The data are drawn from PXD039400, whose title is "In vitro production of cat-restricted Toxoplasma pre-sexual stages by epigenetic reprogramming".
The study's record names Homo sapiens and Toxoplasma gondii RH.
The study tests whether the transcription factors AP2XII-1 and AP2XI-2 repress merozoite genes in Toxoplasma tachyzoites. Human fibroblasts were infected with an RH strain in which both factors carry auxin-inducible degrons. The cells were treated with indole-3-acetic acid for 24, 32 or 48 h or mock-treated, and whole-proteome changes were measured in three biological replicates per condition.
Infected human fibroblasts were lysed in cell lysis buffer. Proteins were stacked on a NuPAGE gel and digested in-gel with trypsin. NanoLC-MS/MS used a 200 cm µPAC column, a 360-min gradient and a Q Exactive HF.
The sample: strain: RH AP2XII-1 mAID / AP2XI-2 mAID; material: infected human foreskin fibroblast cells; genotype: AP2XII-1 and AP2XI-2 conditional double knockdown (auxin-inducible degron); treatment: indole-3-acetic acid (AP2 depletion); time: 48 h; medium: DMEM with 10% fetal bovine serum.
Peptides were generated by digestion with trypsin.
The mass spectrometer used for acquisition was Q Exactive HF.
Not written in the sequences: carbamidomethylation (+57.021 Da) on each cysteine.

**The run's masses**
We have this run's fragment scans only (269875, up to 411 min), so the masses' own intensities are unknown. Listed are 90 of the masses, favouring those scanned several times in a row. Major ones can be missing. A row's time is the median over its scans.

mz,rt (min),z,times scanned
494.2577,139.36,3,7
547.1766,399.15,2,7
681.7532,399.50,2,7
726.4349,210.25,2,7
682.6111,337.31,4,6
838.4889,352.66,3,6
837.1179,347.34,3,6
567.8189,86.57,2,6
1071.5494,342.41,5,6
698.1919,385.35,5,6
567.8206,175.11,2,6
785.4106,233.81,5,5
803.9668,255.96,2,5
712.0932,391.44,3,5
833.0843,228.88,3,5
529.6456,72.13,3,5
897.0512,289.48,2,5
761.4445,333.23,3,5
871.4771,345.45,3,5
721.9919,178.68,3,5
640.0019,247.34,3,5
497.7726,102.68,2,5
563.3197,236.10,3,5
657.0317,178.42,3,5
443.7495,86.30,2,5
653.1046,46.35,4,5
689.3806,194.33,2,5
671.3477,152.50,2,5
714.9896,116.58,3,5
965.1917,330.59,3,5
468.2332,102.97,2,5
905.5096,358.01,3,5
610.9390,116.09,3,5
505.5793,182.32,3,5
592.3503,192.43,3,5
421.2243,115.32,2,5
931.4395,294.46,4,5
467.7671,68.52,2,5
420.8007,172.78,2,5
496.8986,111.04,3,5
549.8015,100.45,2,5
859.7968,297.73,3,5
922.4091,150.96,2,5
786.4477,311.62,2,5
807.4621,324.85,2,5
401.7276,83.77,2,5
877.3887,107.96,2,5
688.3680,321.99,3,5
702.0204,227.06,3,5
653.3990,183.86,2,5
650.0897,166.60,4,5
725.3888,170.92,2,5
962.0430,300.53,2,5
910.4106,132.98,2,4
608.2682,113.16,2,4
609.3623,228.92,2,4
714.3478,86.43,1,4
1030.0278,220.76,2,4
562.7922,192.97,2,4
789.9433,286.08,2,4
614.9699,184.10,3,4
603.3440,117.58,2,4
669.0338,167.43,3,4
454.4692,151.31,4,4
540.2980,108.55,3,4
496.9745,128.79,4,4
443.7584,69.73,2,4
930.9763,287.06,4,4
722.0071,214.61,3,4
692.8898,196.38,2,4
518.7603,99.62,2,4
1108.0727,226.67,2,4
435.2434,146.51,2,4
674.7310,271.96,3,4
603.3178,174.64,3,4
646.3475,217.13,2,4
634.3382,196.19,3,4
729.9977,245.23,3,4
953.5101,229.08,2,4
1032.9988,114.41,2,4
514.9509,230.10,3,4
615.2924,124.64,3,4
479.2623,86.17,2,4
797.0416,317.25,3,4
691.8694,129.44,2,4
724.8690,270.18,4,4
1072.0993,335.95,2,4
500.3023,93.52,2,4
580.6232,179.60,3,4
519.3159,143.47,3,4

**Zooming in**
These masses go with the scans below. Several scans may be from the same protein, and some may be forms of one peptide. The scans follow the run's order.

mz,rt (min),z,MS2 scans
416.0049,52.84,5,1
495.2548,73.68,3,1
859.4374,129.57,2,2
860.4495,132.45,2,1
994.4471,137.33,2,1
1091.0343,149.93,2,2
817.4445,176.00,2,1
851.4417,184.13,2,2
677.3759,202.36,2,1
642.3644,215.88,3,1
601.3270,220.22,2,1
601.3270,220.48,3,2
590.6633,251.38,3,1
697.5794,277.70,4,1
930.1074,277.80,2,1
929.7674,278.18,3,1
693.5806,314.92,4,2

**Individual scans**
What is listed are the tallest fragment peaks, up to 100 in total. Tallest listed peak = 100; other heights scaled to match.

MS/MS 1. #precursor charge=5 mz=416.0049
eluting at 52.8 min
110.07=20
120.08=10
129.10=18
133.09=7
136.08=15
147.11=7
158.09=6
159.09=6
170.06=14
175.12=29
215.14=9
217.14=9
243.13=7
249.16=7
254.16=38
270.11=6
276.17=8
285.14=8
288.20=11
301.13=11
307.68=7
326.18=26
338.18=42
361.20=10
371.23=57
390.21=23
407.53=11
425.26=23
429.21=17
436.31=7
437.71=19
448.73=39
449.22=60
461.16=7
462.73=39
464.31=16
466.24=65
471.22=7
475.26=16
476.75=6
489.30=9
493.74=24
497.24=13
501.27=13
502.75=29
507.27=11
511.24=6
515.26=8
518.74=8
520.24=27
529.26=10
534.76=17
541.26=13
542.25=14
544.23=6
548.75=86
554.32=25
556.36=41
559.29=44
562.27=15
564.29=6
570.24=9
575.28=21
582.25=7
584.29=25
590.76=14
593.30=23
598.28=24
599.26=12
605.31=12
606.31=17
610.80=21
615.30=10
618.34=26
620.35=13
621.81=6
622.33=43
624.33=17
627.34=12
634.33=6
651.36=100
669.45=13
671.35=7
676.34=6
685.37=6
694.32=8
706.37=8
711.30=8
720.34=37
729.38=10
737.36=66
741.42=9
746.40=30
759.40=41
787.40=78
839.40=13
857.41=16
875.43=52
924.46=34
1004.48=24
Annotated peaks: 175.12 -> y1, 288.20 -> y2, 425.26 -> y3, 651.36 -> y5, 326.18 -> y5 2+, 562.27 -> y9 2+, 610.80 -> y10 2+, 407.53 -> y10 3+, 471.22 -> b3, 158.09 -> y1-NH3, 634.33 -> y5-NH3, 582.25 -> b4-NH3, 711.30 -> b5-NH3, 497.24 -> b8-NH3 2+, 110.07 -> imm(H), 120.08 -> imm(F), 136.08 -> imm(Y), 159.09 -> imm(W)
Peptide candidates: {"WFHQEKPGDYHPEHLR": "99%"}

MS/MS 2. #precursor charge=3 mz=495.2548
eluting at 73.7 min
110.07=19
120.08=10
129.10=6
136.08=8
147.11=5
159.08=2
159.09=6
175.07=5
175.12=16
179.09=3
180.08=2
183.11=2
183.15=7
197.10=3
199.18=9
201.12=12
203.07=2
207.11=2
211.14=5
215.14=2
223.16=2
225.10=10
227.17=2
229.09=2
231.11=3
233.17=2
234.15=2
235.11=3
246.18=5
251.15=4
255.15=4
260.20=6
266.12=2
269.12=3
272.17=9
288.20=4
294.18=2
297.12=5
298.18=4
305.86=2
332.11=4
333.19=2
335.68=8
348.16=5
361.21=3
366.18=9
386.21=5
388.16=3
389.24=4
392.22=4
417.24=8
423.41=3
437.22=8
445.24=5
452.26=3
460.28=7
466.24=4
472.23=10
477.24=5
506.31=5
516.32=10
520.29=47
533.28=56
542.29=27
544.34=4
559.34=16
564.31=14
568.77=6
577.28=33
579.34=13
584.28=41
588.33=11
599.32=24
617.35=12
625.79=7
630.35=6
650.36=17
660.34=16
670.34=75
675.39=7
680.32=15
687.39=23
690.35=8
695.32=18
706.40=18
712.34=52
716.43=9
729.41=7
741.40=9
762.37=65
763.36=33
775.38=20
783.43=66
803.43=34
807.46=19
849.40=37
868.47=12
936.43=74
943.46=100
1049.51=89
Annotated peaks: 175.12 -> y1, 437.22 -> y3, 584.28 -> y4, 712.34 -> y5, 849.40 -> y6, 936.43 -> y7, 1049.51 -> y8, 225.10 -> b2, 695.32 -> y5-NH3, 348.16 -> y5-NH3 2+, 617.35 -> b6-H2O, 197.10 -> a2, 298.18 -> int SPI, 466.24 -> int LSHQ, 110.07 -> imm(H), 120.08 -> imm(F)
Peptide candidates: {"HSPILSHQFFDR": "99%"}
Likely also present: DSNNLCLHFNPR [z=3] - 203.07 -> b2, 272.17 -> y2, 386.21 -> y3, 533.28 -> y4, 670.34 -> y5, 783.43 -> y6, 943.46 -> y7

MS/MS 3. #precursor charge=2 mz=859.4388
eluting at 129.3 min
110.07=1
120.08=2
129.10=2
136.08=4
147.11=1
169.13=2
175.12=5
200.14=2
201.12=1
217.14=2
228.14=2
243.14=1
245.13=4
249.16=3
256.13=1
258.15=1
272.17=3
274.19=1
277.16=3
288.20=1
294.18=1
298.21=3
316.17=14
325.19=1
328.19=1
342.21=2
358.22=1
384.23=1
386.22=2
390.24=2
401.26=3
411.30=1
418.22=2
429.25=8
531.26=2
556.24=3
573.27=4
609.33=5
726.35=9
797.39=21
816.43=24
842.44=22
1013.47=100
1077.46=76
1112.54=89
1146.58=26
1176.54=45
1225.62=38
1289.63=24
Annotated peaks: 175.12 -> y1, 272.17 -> y2, 386.22 -> y3, 1077.46 -> y9, 1176.54 -> y10, 245.13 -> b2, 316.17 -> b3, 429.25 -> b4, 726.35 -> y6-CH4SO, 797.39 -> y7-CH4SO, 1013.47 -> y9-CH4SO, 1112.54 -> y10-CH4SO, 1225.62 -> y11-CH4SO, 217.14 -> a2, 401.26 -> a4, 298.21 -> int ALL
Peptide candidates: {"LMALLVSEAQEM(+15.99)NPR": "99%"}

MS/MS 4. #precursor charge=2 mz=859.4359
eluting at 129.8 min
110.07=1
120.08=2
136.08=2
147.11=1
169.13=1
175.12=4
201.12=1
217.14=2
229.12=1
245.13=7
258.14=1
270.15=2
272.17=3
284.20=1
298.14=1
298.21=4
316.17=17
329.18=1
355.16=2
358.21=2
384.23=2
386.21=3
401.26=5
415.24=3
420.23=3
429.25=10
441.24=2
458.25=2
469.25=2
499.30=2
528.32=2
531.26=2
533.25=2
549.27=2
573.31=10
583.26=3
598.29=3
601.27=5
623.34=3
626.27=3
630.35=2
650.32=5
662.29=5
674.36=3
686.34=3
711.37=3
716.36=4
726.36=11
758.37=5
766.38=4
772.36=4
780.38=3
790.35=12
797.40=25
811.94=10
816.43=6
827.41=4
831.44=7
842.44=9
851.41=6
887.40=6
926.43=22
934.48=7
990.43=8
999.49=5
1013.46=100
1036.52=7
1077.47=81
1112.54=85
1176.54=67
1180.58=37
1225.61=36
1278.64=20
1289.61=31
The same precursor as scan 3. The peaks in common include scan 3's b2, b3, b4, y1, y2, y3, y9 and y10.
Annotated peaks: 175.12 -> y1, 272.17 -> y2, 386.21 -> y3, 533.25 -> y4, 662.29 -> y5, 790.35 -> y6, 990.43 -> y8, 1077.47 -> y9, 1176.54 -> y10, 1289.61 -> y11, 245.13 -> b2, 316.17 -> b3, 429.25 -> b4, 469.25 -> y4-CH4SO, 726.36 -> y6-CH4SO, 797.40 -> y7-CH4SO, 926.43 -> y8-CH4SO, 1013.46 -> y9-CH4SO, 1112.54 -> y10-CH4SO, 217.14 -> a2, 401.26 -> a4, 298.21 -> int ALL
Peptide candidates: {"LMALLVSEAQEM(+15.99)NPR": "99%"}

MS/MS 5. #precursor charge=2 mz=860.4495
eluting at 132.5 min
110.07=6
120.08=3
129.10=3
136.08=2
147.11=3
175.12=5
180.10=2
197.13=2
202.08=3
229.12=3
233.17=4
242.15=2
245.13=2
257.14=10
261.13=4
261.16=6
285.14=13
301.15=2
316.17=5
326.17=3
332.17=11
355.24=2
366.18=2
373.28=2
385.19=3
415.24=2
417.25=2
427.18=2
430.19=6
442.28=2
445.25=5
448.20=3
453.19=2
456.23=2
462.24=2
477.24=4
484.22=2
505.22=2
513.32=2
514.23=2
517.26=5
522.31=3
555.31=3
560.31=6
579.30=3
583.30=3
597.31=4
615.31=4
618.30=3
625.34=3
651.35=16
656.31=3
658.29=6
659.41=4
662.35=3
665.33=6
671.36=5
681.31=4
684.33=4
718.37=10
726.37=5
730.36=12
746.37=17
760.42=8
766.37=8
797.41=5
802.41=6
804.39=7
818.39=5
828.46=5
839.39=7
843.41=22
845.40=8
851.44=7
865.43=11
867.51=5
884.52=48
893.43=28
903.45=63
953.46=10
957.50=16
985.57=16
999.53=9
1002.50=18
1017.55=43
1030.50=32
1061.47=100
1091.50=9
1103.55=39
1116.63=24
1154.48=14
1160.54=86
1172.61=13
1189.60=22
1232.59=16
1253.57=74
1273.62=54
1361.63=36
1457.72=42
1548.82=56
Annotated peaks: 175.12 -> y1, 517.26 -> y4, 845.40 -> y7, 1061.47 -> y9, 1160.54 -> y10, 1273.62 -> y11, 261.13 -> b2, 332.17 -> b3, 445.25 -> b4, 197.13 -> b2-CH4SO, 417.25 -> a4
Peptide candidates: {"LM(+15.99)ALLVSEAQEMNPR selected as M+2": "90%"}

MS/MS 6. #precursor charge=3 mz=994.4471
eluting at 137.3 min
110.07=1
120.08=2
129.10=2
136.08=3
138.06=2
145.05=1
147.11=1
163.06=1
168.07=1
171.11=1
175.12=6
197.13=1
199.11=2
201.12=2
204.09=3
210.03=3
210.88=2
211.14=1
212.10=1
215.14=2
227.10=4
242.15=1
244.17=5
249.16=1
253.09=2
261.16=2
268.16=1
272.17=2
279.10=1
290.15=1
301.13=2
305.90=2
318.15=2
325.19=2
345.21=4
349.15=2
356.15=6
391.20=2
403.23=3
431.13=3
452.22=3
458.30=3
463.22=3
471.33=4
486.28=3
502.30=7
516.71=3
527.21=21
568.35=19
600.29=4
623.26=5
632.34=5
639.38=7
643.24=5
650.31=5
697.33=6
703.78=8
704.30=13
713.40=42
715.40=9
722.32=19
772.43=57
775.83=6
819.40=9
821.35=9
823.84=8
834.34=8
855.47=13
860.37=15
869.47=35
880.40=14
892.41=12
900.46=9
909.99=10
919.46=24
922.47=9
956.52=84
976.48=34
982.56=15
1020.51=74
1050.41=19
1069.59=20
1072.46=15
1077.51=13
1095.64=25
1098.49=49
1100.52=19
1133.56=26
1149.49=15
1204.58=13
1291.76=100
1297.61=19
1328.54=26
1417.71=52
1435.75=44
Annotated peaks: 175.12 -> y1, 290.15 -> y2, 403.23 -> y3, 502.30 -> y4, 715.40 -> y7, 772.43 -> y8, 919.46 -> y9, 1020.51 -> y10, 821.35 -> b7, 1050.41 -> b10, 703.78 -> b14 2+, 855.47 -> y9-CH4SO, 1069.59 -> y11-CH4SO, 697.33 -> y13-H2O 2+, 860.37 -> b8-H2O, 516.71 -> b10-H2O 2+, 834.34 -> b16-NH3 2+, 110.07 -> imm(H), 120.08 -> imm(F), 136.08 -> imm(Y)
Peptide candidates: {"YSFGHTQGGDQGNGYDYITM(+15.99)GGGVVLDR selected as M+1": "85%"}

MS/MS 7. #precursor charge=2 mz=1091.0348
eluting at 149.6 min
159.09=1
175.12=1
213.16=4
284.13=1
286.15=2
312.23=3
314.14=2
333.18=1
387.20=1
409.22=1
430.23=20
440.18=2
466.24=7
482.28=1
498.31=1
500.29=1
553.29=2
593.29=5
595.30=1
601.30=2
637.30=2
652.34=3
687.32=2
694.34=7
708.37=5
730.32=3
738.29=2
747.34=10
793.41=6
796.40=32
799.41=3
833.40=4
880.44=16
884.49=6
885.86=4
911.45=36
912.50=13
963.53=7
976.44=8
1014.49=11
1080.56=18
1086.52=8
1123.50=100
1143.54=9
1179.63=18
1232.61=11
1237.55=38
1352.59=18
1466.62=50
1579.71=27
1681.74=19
Annotated peaks: 333.18 -> y3, 430.23 -> y4, 593.29 -> y5, 694.34 -> y6, 793.41 -> y7, 880.44 -> y8, 1080.56 -> y10, 1179.63 -> y11
Peptide candidates: {"TDSGASGPTDIVSLSVTYPGEK": "90%"}
Likely also present: VIVWTLNDNPDDSGSVGYAR [z=2] - 175.12 -> y1, 213.16 -> b2, 312.23 -> b3, 409.22 -> y3, 466.24 -> y4, 498.31 -> b4, 652.34 -> y6, 796.40 -> y8, 1123.50 -> y11, 1237.55 -> y12, 1466.62 -> y14, 1579.71 -> y15

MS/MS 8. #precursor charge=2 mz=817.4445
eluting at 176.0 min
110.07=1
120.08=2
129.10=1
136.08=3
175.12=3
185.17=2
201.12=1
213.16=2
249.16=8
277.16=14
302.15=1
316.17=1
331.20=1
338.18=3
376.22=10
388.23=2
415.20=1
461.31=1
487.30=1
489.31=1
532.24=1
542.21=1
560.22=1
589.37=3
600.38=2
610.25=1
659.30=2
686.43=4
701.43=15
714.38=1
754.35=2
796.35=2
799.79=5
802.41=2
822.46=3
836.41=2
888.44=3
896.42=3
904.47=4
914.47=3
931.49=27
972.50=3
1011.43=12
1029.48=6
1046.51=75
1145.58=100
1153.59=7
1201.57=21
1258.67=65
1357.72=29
Annotated peaks: 175.12 -> y1, 388.23 -> y3, 487.30 -> y4, 600.38 -> y5, 701.43 -> y6, 931.49 -> y8, 1046.51 -> y9, 1145.58 -> y10, 1258.67 -> y11, 1357.72 -> y12, 277.16 -> b2, 376.22 -> b3, 489.31 -> b4, 914.47 -> y8-NH3, 1029.48 -> y9-NH3, 249.16 -> a2, 461.31 -> a4, 185.17 -> int LV-CO, 213.16 -> int LV, 136.08 -> imm(Y)
Peptide candidates: {"YLVIVDDDTLVNVR": "99%"}

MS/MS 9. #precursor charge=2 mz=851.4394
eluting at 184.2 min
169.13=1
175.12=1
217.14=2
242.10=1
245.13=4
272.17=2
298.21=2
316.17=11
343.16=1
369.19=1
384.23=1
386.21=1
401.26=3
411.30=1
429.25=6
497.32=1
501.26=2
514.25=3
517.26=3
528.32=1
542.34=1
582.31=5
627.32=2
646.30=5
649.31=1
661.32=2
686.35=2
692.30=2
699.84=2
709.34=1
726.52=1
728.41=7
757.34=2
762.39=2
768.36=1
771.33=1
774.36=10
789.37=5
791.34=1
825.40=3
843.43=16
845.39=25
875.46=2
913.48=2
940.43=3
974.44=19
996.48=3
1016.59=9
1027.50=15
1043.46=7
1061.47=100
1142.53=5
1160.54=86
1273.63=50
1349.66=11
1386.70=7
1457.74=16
Compared with scan 4, the neutral mass is about 15.99 Da lighter. Recurring here: scan 4's b2, b3, b4, y1, y2 and y3. Moved by the same mass: that scan's y4 to 517.26, y5 to 646.30, y6 to 774.36, y8 to 974.44, y9 to 1061.47.
Annotated peaks: 175.12 -> y1, 272.17 -> y2, 386.21 -> y3, 517.26 -> y4, 646.30 -> y5, 774.36 -> y6, 845.39 -> y7, 974.44 -> y8, 1061.47 -> y9, 1160.54 -> y10, 1273.63 -> y11, 1386.70 -> y12, 1457.74 -> y13, 245.13 -> b2, 316.17 -> b3, 429.25 -> b4, 542.34 -> b5, 369.19 -> y3-NH3, 1043.46 -> y9-H2O, 1142.53 -> y10-H2O, 217.14 -> a2, 401.26 -> a4, 298.21 -> int ALL
Peptide candidates: {"LMALLVSEAQEMNPR": "99%"}

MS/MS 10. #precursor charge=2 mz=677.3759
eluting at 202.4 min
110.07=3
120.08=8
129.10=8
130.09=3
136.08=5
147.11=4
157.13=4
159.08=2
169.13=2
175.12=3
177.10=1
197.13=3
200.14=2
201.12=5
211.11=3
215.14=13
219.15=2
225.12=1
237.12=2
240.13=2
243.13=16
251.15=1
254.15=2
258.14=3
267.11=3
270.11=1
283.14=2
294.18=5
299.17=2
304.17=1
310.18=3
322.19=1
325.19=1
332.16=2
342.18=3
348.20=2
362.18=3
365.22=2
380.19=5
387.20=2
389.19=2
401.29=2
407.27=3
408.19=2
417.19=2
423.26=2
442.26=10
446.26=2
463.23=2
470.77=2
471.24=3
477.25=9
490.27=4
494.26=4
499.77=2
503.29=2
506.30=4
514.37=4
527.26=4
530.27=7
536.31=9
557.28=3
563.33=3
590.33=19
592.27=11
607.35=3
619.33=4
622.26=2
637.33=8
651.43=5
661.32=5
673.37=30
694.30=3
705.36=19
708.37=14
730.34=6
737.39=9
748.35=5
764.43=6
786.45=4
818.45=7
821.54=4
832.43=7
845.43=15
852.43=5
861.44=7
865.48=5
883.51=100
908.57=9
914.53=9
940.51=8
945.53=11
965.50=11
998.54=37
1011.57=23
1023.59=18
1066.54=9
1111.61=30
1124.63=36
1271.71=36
Annotated peaks: 147.11 -> y1, 294.18 -> y2, 407.27 -> y3, 536.31 -> y4, 673.37 -> y5, 786.45 -> y6, 883.51 -> y7, 442.26 -> y7 2+, 998.54 -> y8, 499.77 -> y8 2+, 1111.61 -> y9, 243.13 -> b2, 471.24 -> b4, 818.45 -> b7, 129.10 -> y1-H2O, 130.09 -> y1-NH3, 225.12 -> b2-H2O, 215.14 -> a2, 348.20 -> int PIH, 362.18 -> int IHE-H2O, 380.19 -> int IHE, 463.23 -> int DPIH, 477.25 -> int PIHE, 527.26 -> int HELF, 590.33 -> int PIHEL, 110.07 -> imm(H), 120.08 -> imm(F)
Peptide candidates: {"IEIDPIHELFK": "99%"}

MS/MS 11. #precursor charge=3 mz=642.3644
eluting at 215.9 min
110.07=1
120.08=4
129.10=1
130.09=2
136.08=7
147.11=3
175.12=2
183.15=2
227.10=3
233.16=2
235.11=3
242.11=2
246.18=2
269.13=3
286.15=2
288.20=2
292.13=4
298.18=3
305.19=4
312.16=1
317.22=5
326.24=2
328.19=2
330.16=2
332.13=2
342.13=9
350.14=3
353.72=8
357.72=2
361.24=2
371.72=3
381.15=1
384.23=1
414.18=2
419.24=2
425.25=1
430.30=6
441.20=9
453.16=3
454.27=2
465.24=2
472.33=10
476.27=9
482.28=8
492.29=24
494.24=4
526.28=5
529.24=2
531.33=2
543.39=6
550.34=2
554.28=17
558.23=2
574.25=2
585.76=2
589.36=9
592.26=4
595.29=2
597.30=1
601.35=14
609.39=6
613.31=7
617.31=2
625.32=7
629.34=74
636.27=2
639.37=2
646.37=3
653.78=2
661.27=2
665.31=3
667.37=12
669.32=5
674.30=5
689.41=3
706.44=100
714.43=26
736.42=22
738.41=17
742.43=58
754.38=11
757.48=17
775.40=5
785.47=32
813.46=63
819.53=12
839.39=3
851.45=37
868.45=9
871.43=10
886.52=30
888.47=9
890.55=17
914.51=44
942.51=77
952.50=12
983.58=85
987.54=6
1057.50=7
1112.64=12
Annotated peaks: 147.11 -> y1, 246.18 -> y2, 317.22 -> y3, 430.30 -> y4, 543.39 -> y5, 757.48 -> y7, 886.52 -> y8, 983.58 -> y9, 492.29 -> y9 2+, 286.15 -> b2, 482.28 -> b4, 629.34 -> b5, 742.43 -> b6, 371.72 -> b6 2+, 813.46 -> b7, 942.51 -> b8, 129.10 -> y1-H2O, 130.09 -> y1-NH3, 269.13 -> b2-NH3, 465.24 -> b4-NH3, 454.27 -> a4, 601.35 -> a5, 714.43 -> a6, 785.47 -> a7, 914.51 -> a8, 227.10 -> int EP, 326.24 -> int VLI, 328.19 -> int DVL, 342.13 -> int PED, 441.20 -> int PEDV, 554.28 -> int PEDVL, 667.37 -> int PEDVLI, 120.08 -> imm(F)
Peptide candidates: {"ERPVFIAEPEDVLIAVK": "99%"}
Likely also present: LNEHFLNTTDFLDTIK [z=3] - 361.24 -> y3, 476.27 -> y4, 494.24 -> b4, 589.36 -> y5, 736.42 -> y6, 851.45 -> y7, 952.50 -> y8

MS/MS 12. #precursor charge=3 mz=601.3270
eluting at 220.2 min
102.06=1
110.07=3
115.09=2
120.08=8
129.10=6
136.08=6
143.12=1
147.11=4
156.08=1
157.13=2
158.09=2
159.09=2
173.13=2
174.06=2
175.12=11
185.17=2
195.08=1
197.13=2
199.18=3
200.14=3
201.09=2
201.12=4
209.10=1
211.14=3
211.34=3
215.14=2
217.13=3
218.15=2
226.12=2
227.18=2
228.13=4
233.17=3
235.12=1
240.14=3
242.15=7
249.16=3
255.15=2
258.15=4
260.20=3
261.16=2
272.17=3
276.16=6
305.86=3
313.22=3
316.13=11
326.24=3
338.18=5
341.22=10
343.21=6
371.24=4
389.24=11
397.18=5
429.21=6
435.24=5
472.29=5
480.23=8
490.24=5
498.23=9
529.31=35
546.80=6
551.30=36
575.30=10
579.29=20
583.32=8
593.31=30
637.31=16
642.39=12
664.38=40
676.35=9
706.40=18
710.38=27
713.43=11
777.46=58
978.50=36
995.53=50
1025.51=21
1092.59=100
Annotated peaks: 175.12 -> y1, 338.18 -> y2, 551.30 -> y4, 664.38 -> y5, 777.46 -> y6, 389.24 -> y6 2+, 995.53 -> y7, 1092.59 -> y8, 546.80 -> y8 2+, 397.18 -> b4, 498.23 -> b5, 710.38 -> b7, 1025.51 -> b9, 158.09 -> y1-NH3, 978.50 -> y7-NH3, 480.23 -> b5-H2O, 579.29 -> b6-H2O, 173.13 -> int TV-CO, 199.18 -> int LL-CO, 200.14 -> int LN-CO, 201.12 -> int TV, 209.10 -> int HA, 211.14 -> int LP, 227.18 -> int LL, 228.13 -> int LN, 316.13 -> int PW(+31.99), 341.22 -> int LLN, 429.21 -> int LPW(+31.99), 110.07 -> imm(H), 136.08 -> imm(Y), 159.09 -> imm(W)
Peptide candidates: {"TSHATVLPW(+31.99)LLNVYR": "90%"}

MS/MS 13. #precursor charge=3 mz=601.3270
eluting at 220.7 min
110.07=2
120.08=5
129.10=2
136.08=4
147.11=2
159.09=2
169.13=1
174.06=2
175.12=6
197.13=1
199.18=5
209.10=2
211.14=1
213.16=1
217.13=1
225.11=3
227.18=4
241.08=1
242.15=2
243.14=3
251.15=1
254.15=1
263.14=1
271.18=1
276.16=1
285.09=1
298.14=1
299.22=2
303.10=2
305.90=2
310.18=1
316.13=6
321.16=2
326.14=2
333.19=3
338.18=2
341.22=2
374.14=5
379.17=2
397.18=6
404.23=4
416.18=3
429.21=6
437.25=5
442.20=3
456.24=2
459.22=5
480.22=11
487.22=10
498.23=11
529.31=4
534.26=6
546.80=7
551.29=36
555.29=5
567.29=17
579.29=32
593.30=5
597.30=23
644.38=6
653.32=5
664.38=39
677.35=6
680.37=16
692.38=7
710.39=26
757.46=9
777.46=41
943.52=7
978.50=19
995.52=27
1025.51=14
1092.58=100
Same precursor as scan 12. Shared peaks include that scan's y1, y2, y4, y5, y6, y7, y8 and y8 2+.
Annotated peaks: 175.12 -> y1, 338.18 -> y2, 437.25 -> y3, 551.29 -> y4, 664.38 -> y5, 777.46 -> y6, 995.52 -> y7, 1092.58 -> y8, 546.80 -> y8 2+, 326.14 -> b3, 397.18 -> b4, 498.23 -> b5, 597.30 -> b6, 710.39 -> b7, 404.23 -> b8 2+, 1025.51 -> b9, 321.16 -> y2-NH3, 534.26 -> y4-NH3, 978.50 -> y7-NH3, 379.17 -> b4-H2O, 480.22 -> b5-H2O, 579.29 -> b6-H2O, 692.38 -> b7-H2O, 199.18 -> int LL-CO, 209.10 -> int HA, 211.14 -> int LP, 213.16 -> int VL, 227.18 -> int LL, 263.14 -> int VY, 316.13 -> int PW(+31.99), 341.22 -> int LLN, 429.21 -> int LPW(+31.99), 110.07 -> imm(H), 136.08 -> imm(Y), 159.09 -> imm(W)
Peptide candidates: {"TSHATVLPW(+31.99)LLNVYR": "90%"}

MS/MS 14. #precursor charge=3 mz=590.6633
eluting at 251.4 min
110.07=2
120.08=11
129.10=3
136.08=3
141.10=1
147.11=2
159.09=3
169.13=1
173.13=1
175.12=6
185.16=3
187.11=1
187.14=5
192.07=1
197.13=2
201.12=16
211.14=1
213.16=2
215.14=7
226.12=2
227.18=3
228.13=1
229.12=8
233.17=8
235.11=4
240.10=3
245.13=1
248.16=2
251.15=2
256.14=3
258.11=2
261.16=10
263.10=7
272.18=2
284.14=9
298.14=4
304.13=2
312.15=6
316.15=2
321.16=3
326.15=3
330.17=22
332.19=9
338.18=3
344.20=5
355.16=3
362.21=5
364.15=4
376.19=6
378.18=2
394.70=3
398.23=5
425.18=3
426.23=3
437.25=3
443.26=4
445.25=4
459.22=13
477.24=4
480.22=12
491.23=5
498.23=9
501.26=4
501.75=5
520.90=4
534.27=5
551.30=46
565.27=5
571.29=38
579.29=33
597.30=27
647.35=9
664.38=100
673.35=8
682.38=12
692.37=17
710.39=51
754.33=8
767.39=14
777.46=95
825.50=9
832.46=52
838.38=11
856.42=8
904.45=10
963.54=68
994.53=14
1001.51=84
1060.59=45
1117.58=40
Relative to scan 12, the neutral mass is about 31.99 Da lighter. Recurring here: that scan's b5, b7, y1, y2, y4, y5 and y6. Moved by the same mass: scan 12's y7 to 963.54, y8 to 1060.59.
Annotated peaks: 175.12 -> y1, 338.18 -> y2, 437.25 -> y3, 551.30 -> y4, 664.38 -> y5, 777.46 -> y6, 963.54 -> y7, 1060.59 -> y8, 326.15 -> b3, 498.23 -> b5, 597.30 -> b6, 710.39 -> b7, 321.16 -> y2-NH3, 534.27 -> y4-NH3, 647.35 -> y5-NH3, 480.22 -> b5-H2O, 579.29 -> b6-H2O, 692.37 -> b7-H2O, 173.13 -> int TV-CO, 185.16 -> int VL-CO, 201.12 -> int TV, 211.14 -> int LP, 213.16 -> int VL, 227.18 -> int LL, 228.13 -> int LN, 256.14 -> int PW-CO, 284.14 -> int PW, 110.07 -> imm(H), 136.08 -> imm(Y), 159.09 -> imm(W)
Peptide candidates: {"TSHATVLPWLLNVYR": "99%"}

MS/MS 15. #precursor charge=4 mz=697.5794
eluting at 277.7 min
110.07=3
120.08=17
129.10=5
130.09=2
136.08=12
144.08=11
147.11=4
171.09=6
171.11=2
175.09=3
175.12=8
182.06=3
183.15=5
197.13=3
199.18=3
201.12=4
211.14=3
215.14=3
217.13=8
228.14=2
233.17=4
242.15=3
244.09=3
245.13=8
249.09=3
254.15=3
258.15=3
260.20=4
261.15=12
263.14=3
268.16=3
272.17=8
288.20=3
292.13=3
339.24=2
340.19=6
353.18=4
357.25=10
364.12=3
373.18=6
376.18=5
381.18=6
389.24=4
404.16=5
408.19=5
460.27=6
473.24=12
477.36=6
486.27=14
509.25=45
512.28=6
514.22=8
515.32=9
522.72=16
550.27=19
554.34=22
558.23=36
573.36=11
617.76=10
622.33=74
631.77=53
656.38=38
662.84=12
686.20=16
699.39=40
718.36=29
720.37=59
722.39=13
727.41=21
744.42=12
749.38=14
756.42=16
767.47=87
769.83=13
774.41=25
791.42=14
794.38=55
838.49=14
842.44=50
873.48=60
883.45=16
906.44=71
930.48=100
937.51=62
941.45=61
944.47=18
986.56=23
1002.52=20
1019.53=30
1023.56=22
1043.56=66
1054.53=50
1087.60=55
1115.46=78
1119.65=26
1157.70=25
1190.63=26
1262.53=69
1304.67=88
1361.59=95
Annotated peaks: 175.12 -> y1, 550.27 -> y4, 720.37 -> y6, 791.42 -> y7, 906.44 -> y8, 1019.53 -> y9, 175.09 -> b4 3+, 1115.46 -> b9, 558.23 -> b9 2+, 1262.53 -> b10, 631.77 -> b10 2+, 1361.59 -> b11, 941.45 -> b15 2+, 373.18 -> y3-CH4SO, 486.27 -> y4-CH4SO, 656.38 -> y6-CH4SO, 727.41 -> y7-CH4SO, 842.44 -> y8-CH4SO, 242.15 -> int AGL, 244.09 -> int DAG, 408.19 -> int YPF, 473.24 -> int PFLD, 110.07 -> imm(H), 120.08 -> imm(F), 136.08 -> imm(Y)
Peptide candidates: {"THHFYQDDAFVYPFLDAGLLM(+15.99)DR": "90%"}

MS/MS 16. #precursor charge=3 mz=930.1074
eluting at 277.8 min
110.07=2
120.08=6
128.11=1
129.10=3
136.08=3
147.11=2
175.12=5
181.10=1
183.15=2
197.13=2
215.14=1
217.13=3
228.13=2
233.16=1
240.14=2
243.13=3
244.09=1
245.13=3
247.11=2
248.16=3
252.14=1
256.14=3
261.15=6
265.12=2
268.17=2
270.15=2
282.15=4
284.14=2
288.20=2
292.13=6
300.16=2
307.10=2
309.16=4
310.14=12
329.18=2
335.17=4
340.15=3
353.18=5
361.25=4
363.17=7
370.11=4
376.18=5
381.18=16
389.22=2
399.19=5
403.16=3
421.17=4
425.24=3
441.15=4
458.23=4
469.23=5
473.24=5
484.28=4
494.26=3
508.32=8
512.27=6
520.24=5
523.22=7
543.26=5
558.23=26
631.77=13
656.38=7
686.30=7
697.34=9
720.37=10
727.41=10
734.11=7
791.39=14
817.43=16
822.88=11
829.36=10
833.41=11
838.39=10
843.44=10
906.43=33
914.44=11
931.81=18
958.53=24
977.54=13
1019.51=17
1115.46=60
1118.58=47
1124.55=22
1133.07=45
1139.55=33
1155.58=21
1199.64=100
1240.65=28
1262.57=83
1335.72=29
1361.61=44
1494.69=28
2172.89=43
Annotated peaks: 175.12 -> y1, 720.37 -> y6, 906.43 -> y8, 1019.51 -> y9, 376.18 -> b3, 686.30 -> b5, 1115.46 -> b9, 558.23 -> b9 2+, 631.77 -> b10 2+, 1361.61 -> b11, 656.38 -> y6-CH4SO, 727.41 -> y7-CH4SO, 1199.64 -> y11-CH4SO, 244.09 -> int DAG, 300.16 -> int LDA, 473.24 -> int PFLD, 110.07 -> imm(H), 120.08 -> imm(F), 136.08 -> imm(Y)
Peptide candidates: {"THHFYQDDAFVYPFLDAGLLM(+15.99)DR selected as M+1": "75%"}

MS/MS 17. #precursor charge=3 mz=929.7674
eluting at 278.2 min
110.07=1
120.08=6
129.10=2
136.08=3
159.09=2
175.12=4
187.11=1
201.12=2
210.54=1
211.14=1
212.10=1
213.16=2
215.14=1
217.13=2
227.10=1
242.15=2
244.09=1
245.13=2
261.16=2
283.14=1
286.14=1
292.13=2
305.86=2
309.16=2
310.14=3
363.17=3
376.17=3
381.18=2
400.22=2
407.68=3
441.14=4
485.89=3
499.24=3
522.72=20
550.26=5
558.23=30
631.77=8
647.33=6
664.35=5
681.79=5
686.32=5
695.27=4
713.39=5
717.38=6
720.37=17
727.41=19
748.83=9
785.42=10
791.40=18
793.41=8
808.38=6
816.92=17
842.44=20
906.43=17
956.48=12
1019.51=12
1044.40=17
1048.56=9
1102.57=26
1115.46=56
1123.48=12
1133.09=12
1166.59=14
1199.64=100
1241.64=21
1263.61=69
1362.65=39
Same neutral mass as scan 15, in a different charge state and at about the same time. Shared peaks include scan 15's b9, b9 2+, b10 2+, y1, y4, y6, y8 and y9.
Annotated peaks: 175.12 -> y1, 550.26 -> y4, 720.37 -> y6, 791.40 -> y7, 906.43 -> y8, 1019.51 -> y9, 1166.59 -> y10, 376.17 -> b3, 407.68 -> b6 2+, 522.72 -> b8 2+, 1115.46 -> b9, 558.23 -> b9 2+, 631.77 -> b10 2+, 727.41 -> y7-CH4SO, 842.44 -> y8-CH4SO, 1199.64 -> y11-CH4SO, 242.15 -> int AGL, 244.09 -> int DAG, 110.07 -> imm(H), 120.08 -> imm(F), 136.08 -> imm(Y)
Peptide candidates: {"THHFYQDDAFVYPFLDAGLLM(+15.99)DR": "99%"}

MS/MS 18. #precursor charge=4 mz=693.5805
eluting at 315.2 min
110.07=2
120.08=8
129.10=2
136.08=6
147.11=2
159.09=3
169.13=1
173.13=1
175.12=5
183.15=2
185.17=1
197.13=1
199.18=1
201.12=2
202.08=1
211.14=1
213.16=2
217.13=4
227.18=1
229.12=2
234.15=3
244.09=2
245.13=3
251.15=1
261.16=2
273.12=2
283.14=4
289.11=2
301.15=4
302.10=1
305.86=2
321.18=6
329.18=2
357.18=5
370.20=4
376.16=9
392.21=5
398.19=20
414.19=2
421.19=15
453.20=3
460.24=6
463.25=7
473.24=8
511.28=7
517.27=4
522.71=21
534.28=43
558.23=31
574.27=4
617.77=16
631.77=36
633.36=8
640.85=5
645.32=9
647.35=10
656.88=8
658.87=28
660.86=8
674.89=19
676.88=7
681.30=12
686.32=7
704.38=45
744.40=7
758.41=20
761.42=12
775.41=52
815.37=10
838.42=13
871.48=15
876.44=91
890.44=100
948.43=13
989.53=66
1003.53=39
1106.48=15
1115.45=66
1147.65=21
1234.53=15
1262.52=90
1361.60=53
Compared with scan 17, the neutral mass is about 15.99 Da lighter. The peaks in common include that scan's b8 2+, b9, b9 2+, b10 2+ and y1. Moved by the same mass: scan 17's y4 to 534.28, y6 to 704.38, y7 to 775.41, y8 to 890.44, y9 to 1003.53.
Annotated peaks: 175.12 -> y1, 421.19 -> y3, 534.28 -> y4, 647.35 -> y5, 704.38 -> y6, 775.41 -> y7, 890.44 -> y8, 1003.53 -> y9, 686.32 -> b5, 522.71 -> b8 2+, 1115.45 -> b9, 558.23 -> b9 2+, 1262.52 -> b10, 631.77 -> b10 2+, 1361.60 -> b11, 681.30 -> b11 2+, 273.12 -> y2-NH3, 1234.53 -> a10, 199.18 -> int LL-CO, 201.12 -> int LD-CO, 217.13 -> int PF-CO, 227.18 -> int LL, 229.12 -> int LD, 244.09 -> int QD, 245.13 -> int PF, 261.16 -> int FL, 302.10 -> int DDA, 357.18 -> int LDAG, 473.24 -> int PFLD, 110.07 -> imm(H), 120.08 -> imm(F), 136.08 -> imm(Y)
Peptide candidates: {"THHFYQDDAFVYPFLDAGLLMDR": "99%"}

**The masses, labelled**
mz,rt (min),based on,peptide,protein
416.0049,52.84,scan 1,WFHQEKPGDYHPEHLR,"N-acetylgalactosaminide beta-1,3-galactosyltransferase (A0A125YWA4)"
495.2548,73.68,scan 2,HSPILSHQFFDR,"N-acetylgalactosaminide beta-1,3-galactosyltransferase (A0A125YWA4)"
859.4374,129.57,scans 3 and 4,LMALLVSEAQEM(+15.99)NPR,"N-acetylgalactosaminide beta-1,3-galactosyltransferase (A0A125YWA4)"
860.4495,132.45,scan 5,LM(+15.99)ALLVSEAQEMNPR selected as M+2,"N-acetylgalactosaminide beta-1,3-galactosyltransferase (A0A125YWA4)"
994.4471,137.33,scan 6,YSFGHTQGGDQGNGYDYITM(+15.99)GGGVVLDR selected as M+1,"N-acetylgalactosaminide beta-1,3-galactosyltransferase (A0A125YWA4)"
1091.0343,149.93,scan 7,TDSGASGPTDIVSLSVTYPGEK,"N-acetylgalactosaminide beta-1,3-galactosyltransferase (A0A125YWA4)"
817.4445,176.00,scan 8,YLVIVDDDTLVNVR,"N-acetylgalactosaminide beta-1,3-galactosyltransferase (A0A125YWA4)"
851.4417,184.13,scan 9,LMALLVSEAQEMNPR,"N-acetylgalactosaminide beta-1,3-galactosyltransferase (A0A125YWA4)"
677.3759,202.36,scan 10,IEIDPIHELFK,"N-acetylgalactosaminide beta-1,3-galactosyltransferase (A0A125YWA4)"
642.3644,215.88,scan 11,ERPVFIAEPEDVLIAVK,"N-acetylgalactosaminide beta-1,3-galactosyltransferase (A0A125YWA4)"
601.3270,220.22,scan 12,TSHATVLPW(+31.99)LLNVYR,"N-acetylgalactosaminide beta-1,3-galactosyltransferase (A0A125YWA4)"
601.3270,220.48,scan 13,TSHATVLPW(+31.99)LLNVYR,"N-acetylgalactosaminide beta-1,3-galactosyltransferase (A0A125YWA4)"
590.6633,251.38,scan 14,TSHATVLPWLLNVYR,"N-acetylgalactosaminide beta-1,3-galactosyltransferase (A0A125YWA4)"
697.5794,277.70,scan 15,THHFYQDDAFVYPFLDAGLLM(+15.99)DR,"N-acetylgalactosaminide beta-1,3-galactosyltransferase (A0A125YWA4)"
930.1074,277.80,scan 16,THHFYQDDAFVYPFLDAGLLM(+15.99)DR selected as M+1 (uncertain),"N-acetylgalactosaminide beta-1,3-galactosyltransferase (A0A125YWA4), if the peptide is right"
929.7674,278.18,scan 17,THHFYQDDAFVYPFLDAGLLM(+15.99)DR,"N-acetylgalactosaminide beta-1,3-galactosyltransferase (A0A125YWA4)"
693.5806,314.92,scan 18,THHFYQDDAFVYPFLDAGLLMDR,"N-acetylgalactosaminide beta-1,3-galactosyltransferase (A0A125YWA4)"

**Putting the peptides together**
- Scans 1, 2, 3, 4, 5, 6, 7, 8, 9, 10, 11, 12, 13, 14, 15, 17 and 18: 10 peptides of N-acetylgalactosaminide beta-1,3-galactosyltransferase (BN1205_091825, A0A125YWA4, Toxoplasma gondii). These scans cover residues 125-139, 165-179, 202-224, 245-255, 353-364, 406-422, 490-511, 534-547, 690-717 and 758-773 of its 905 residues. Scan 16 may belong here too.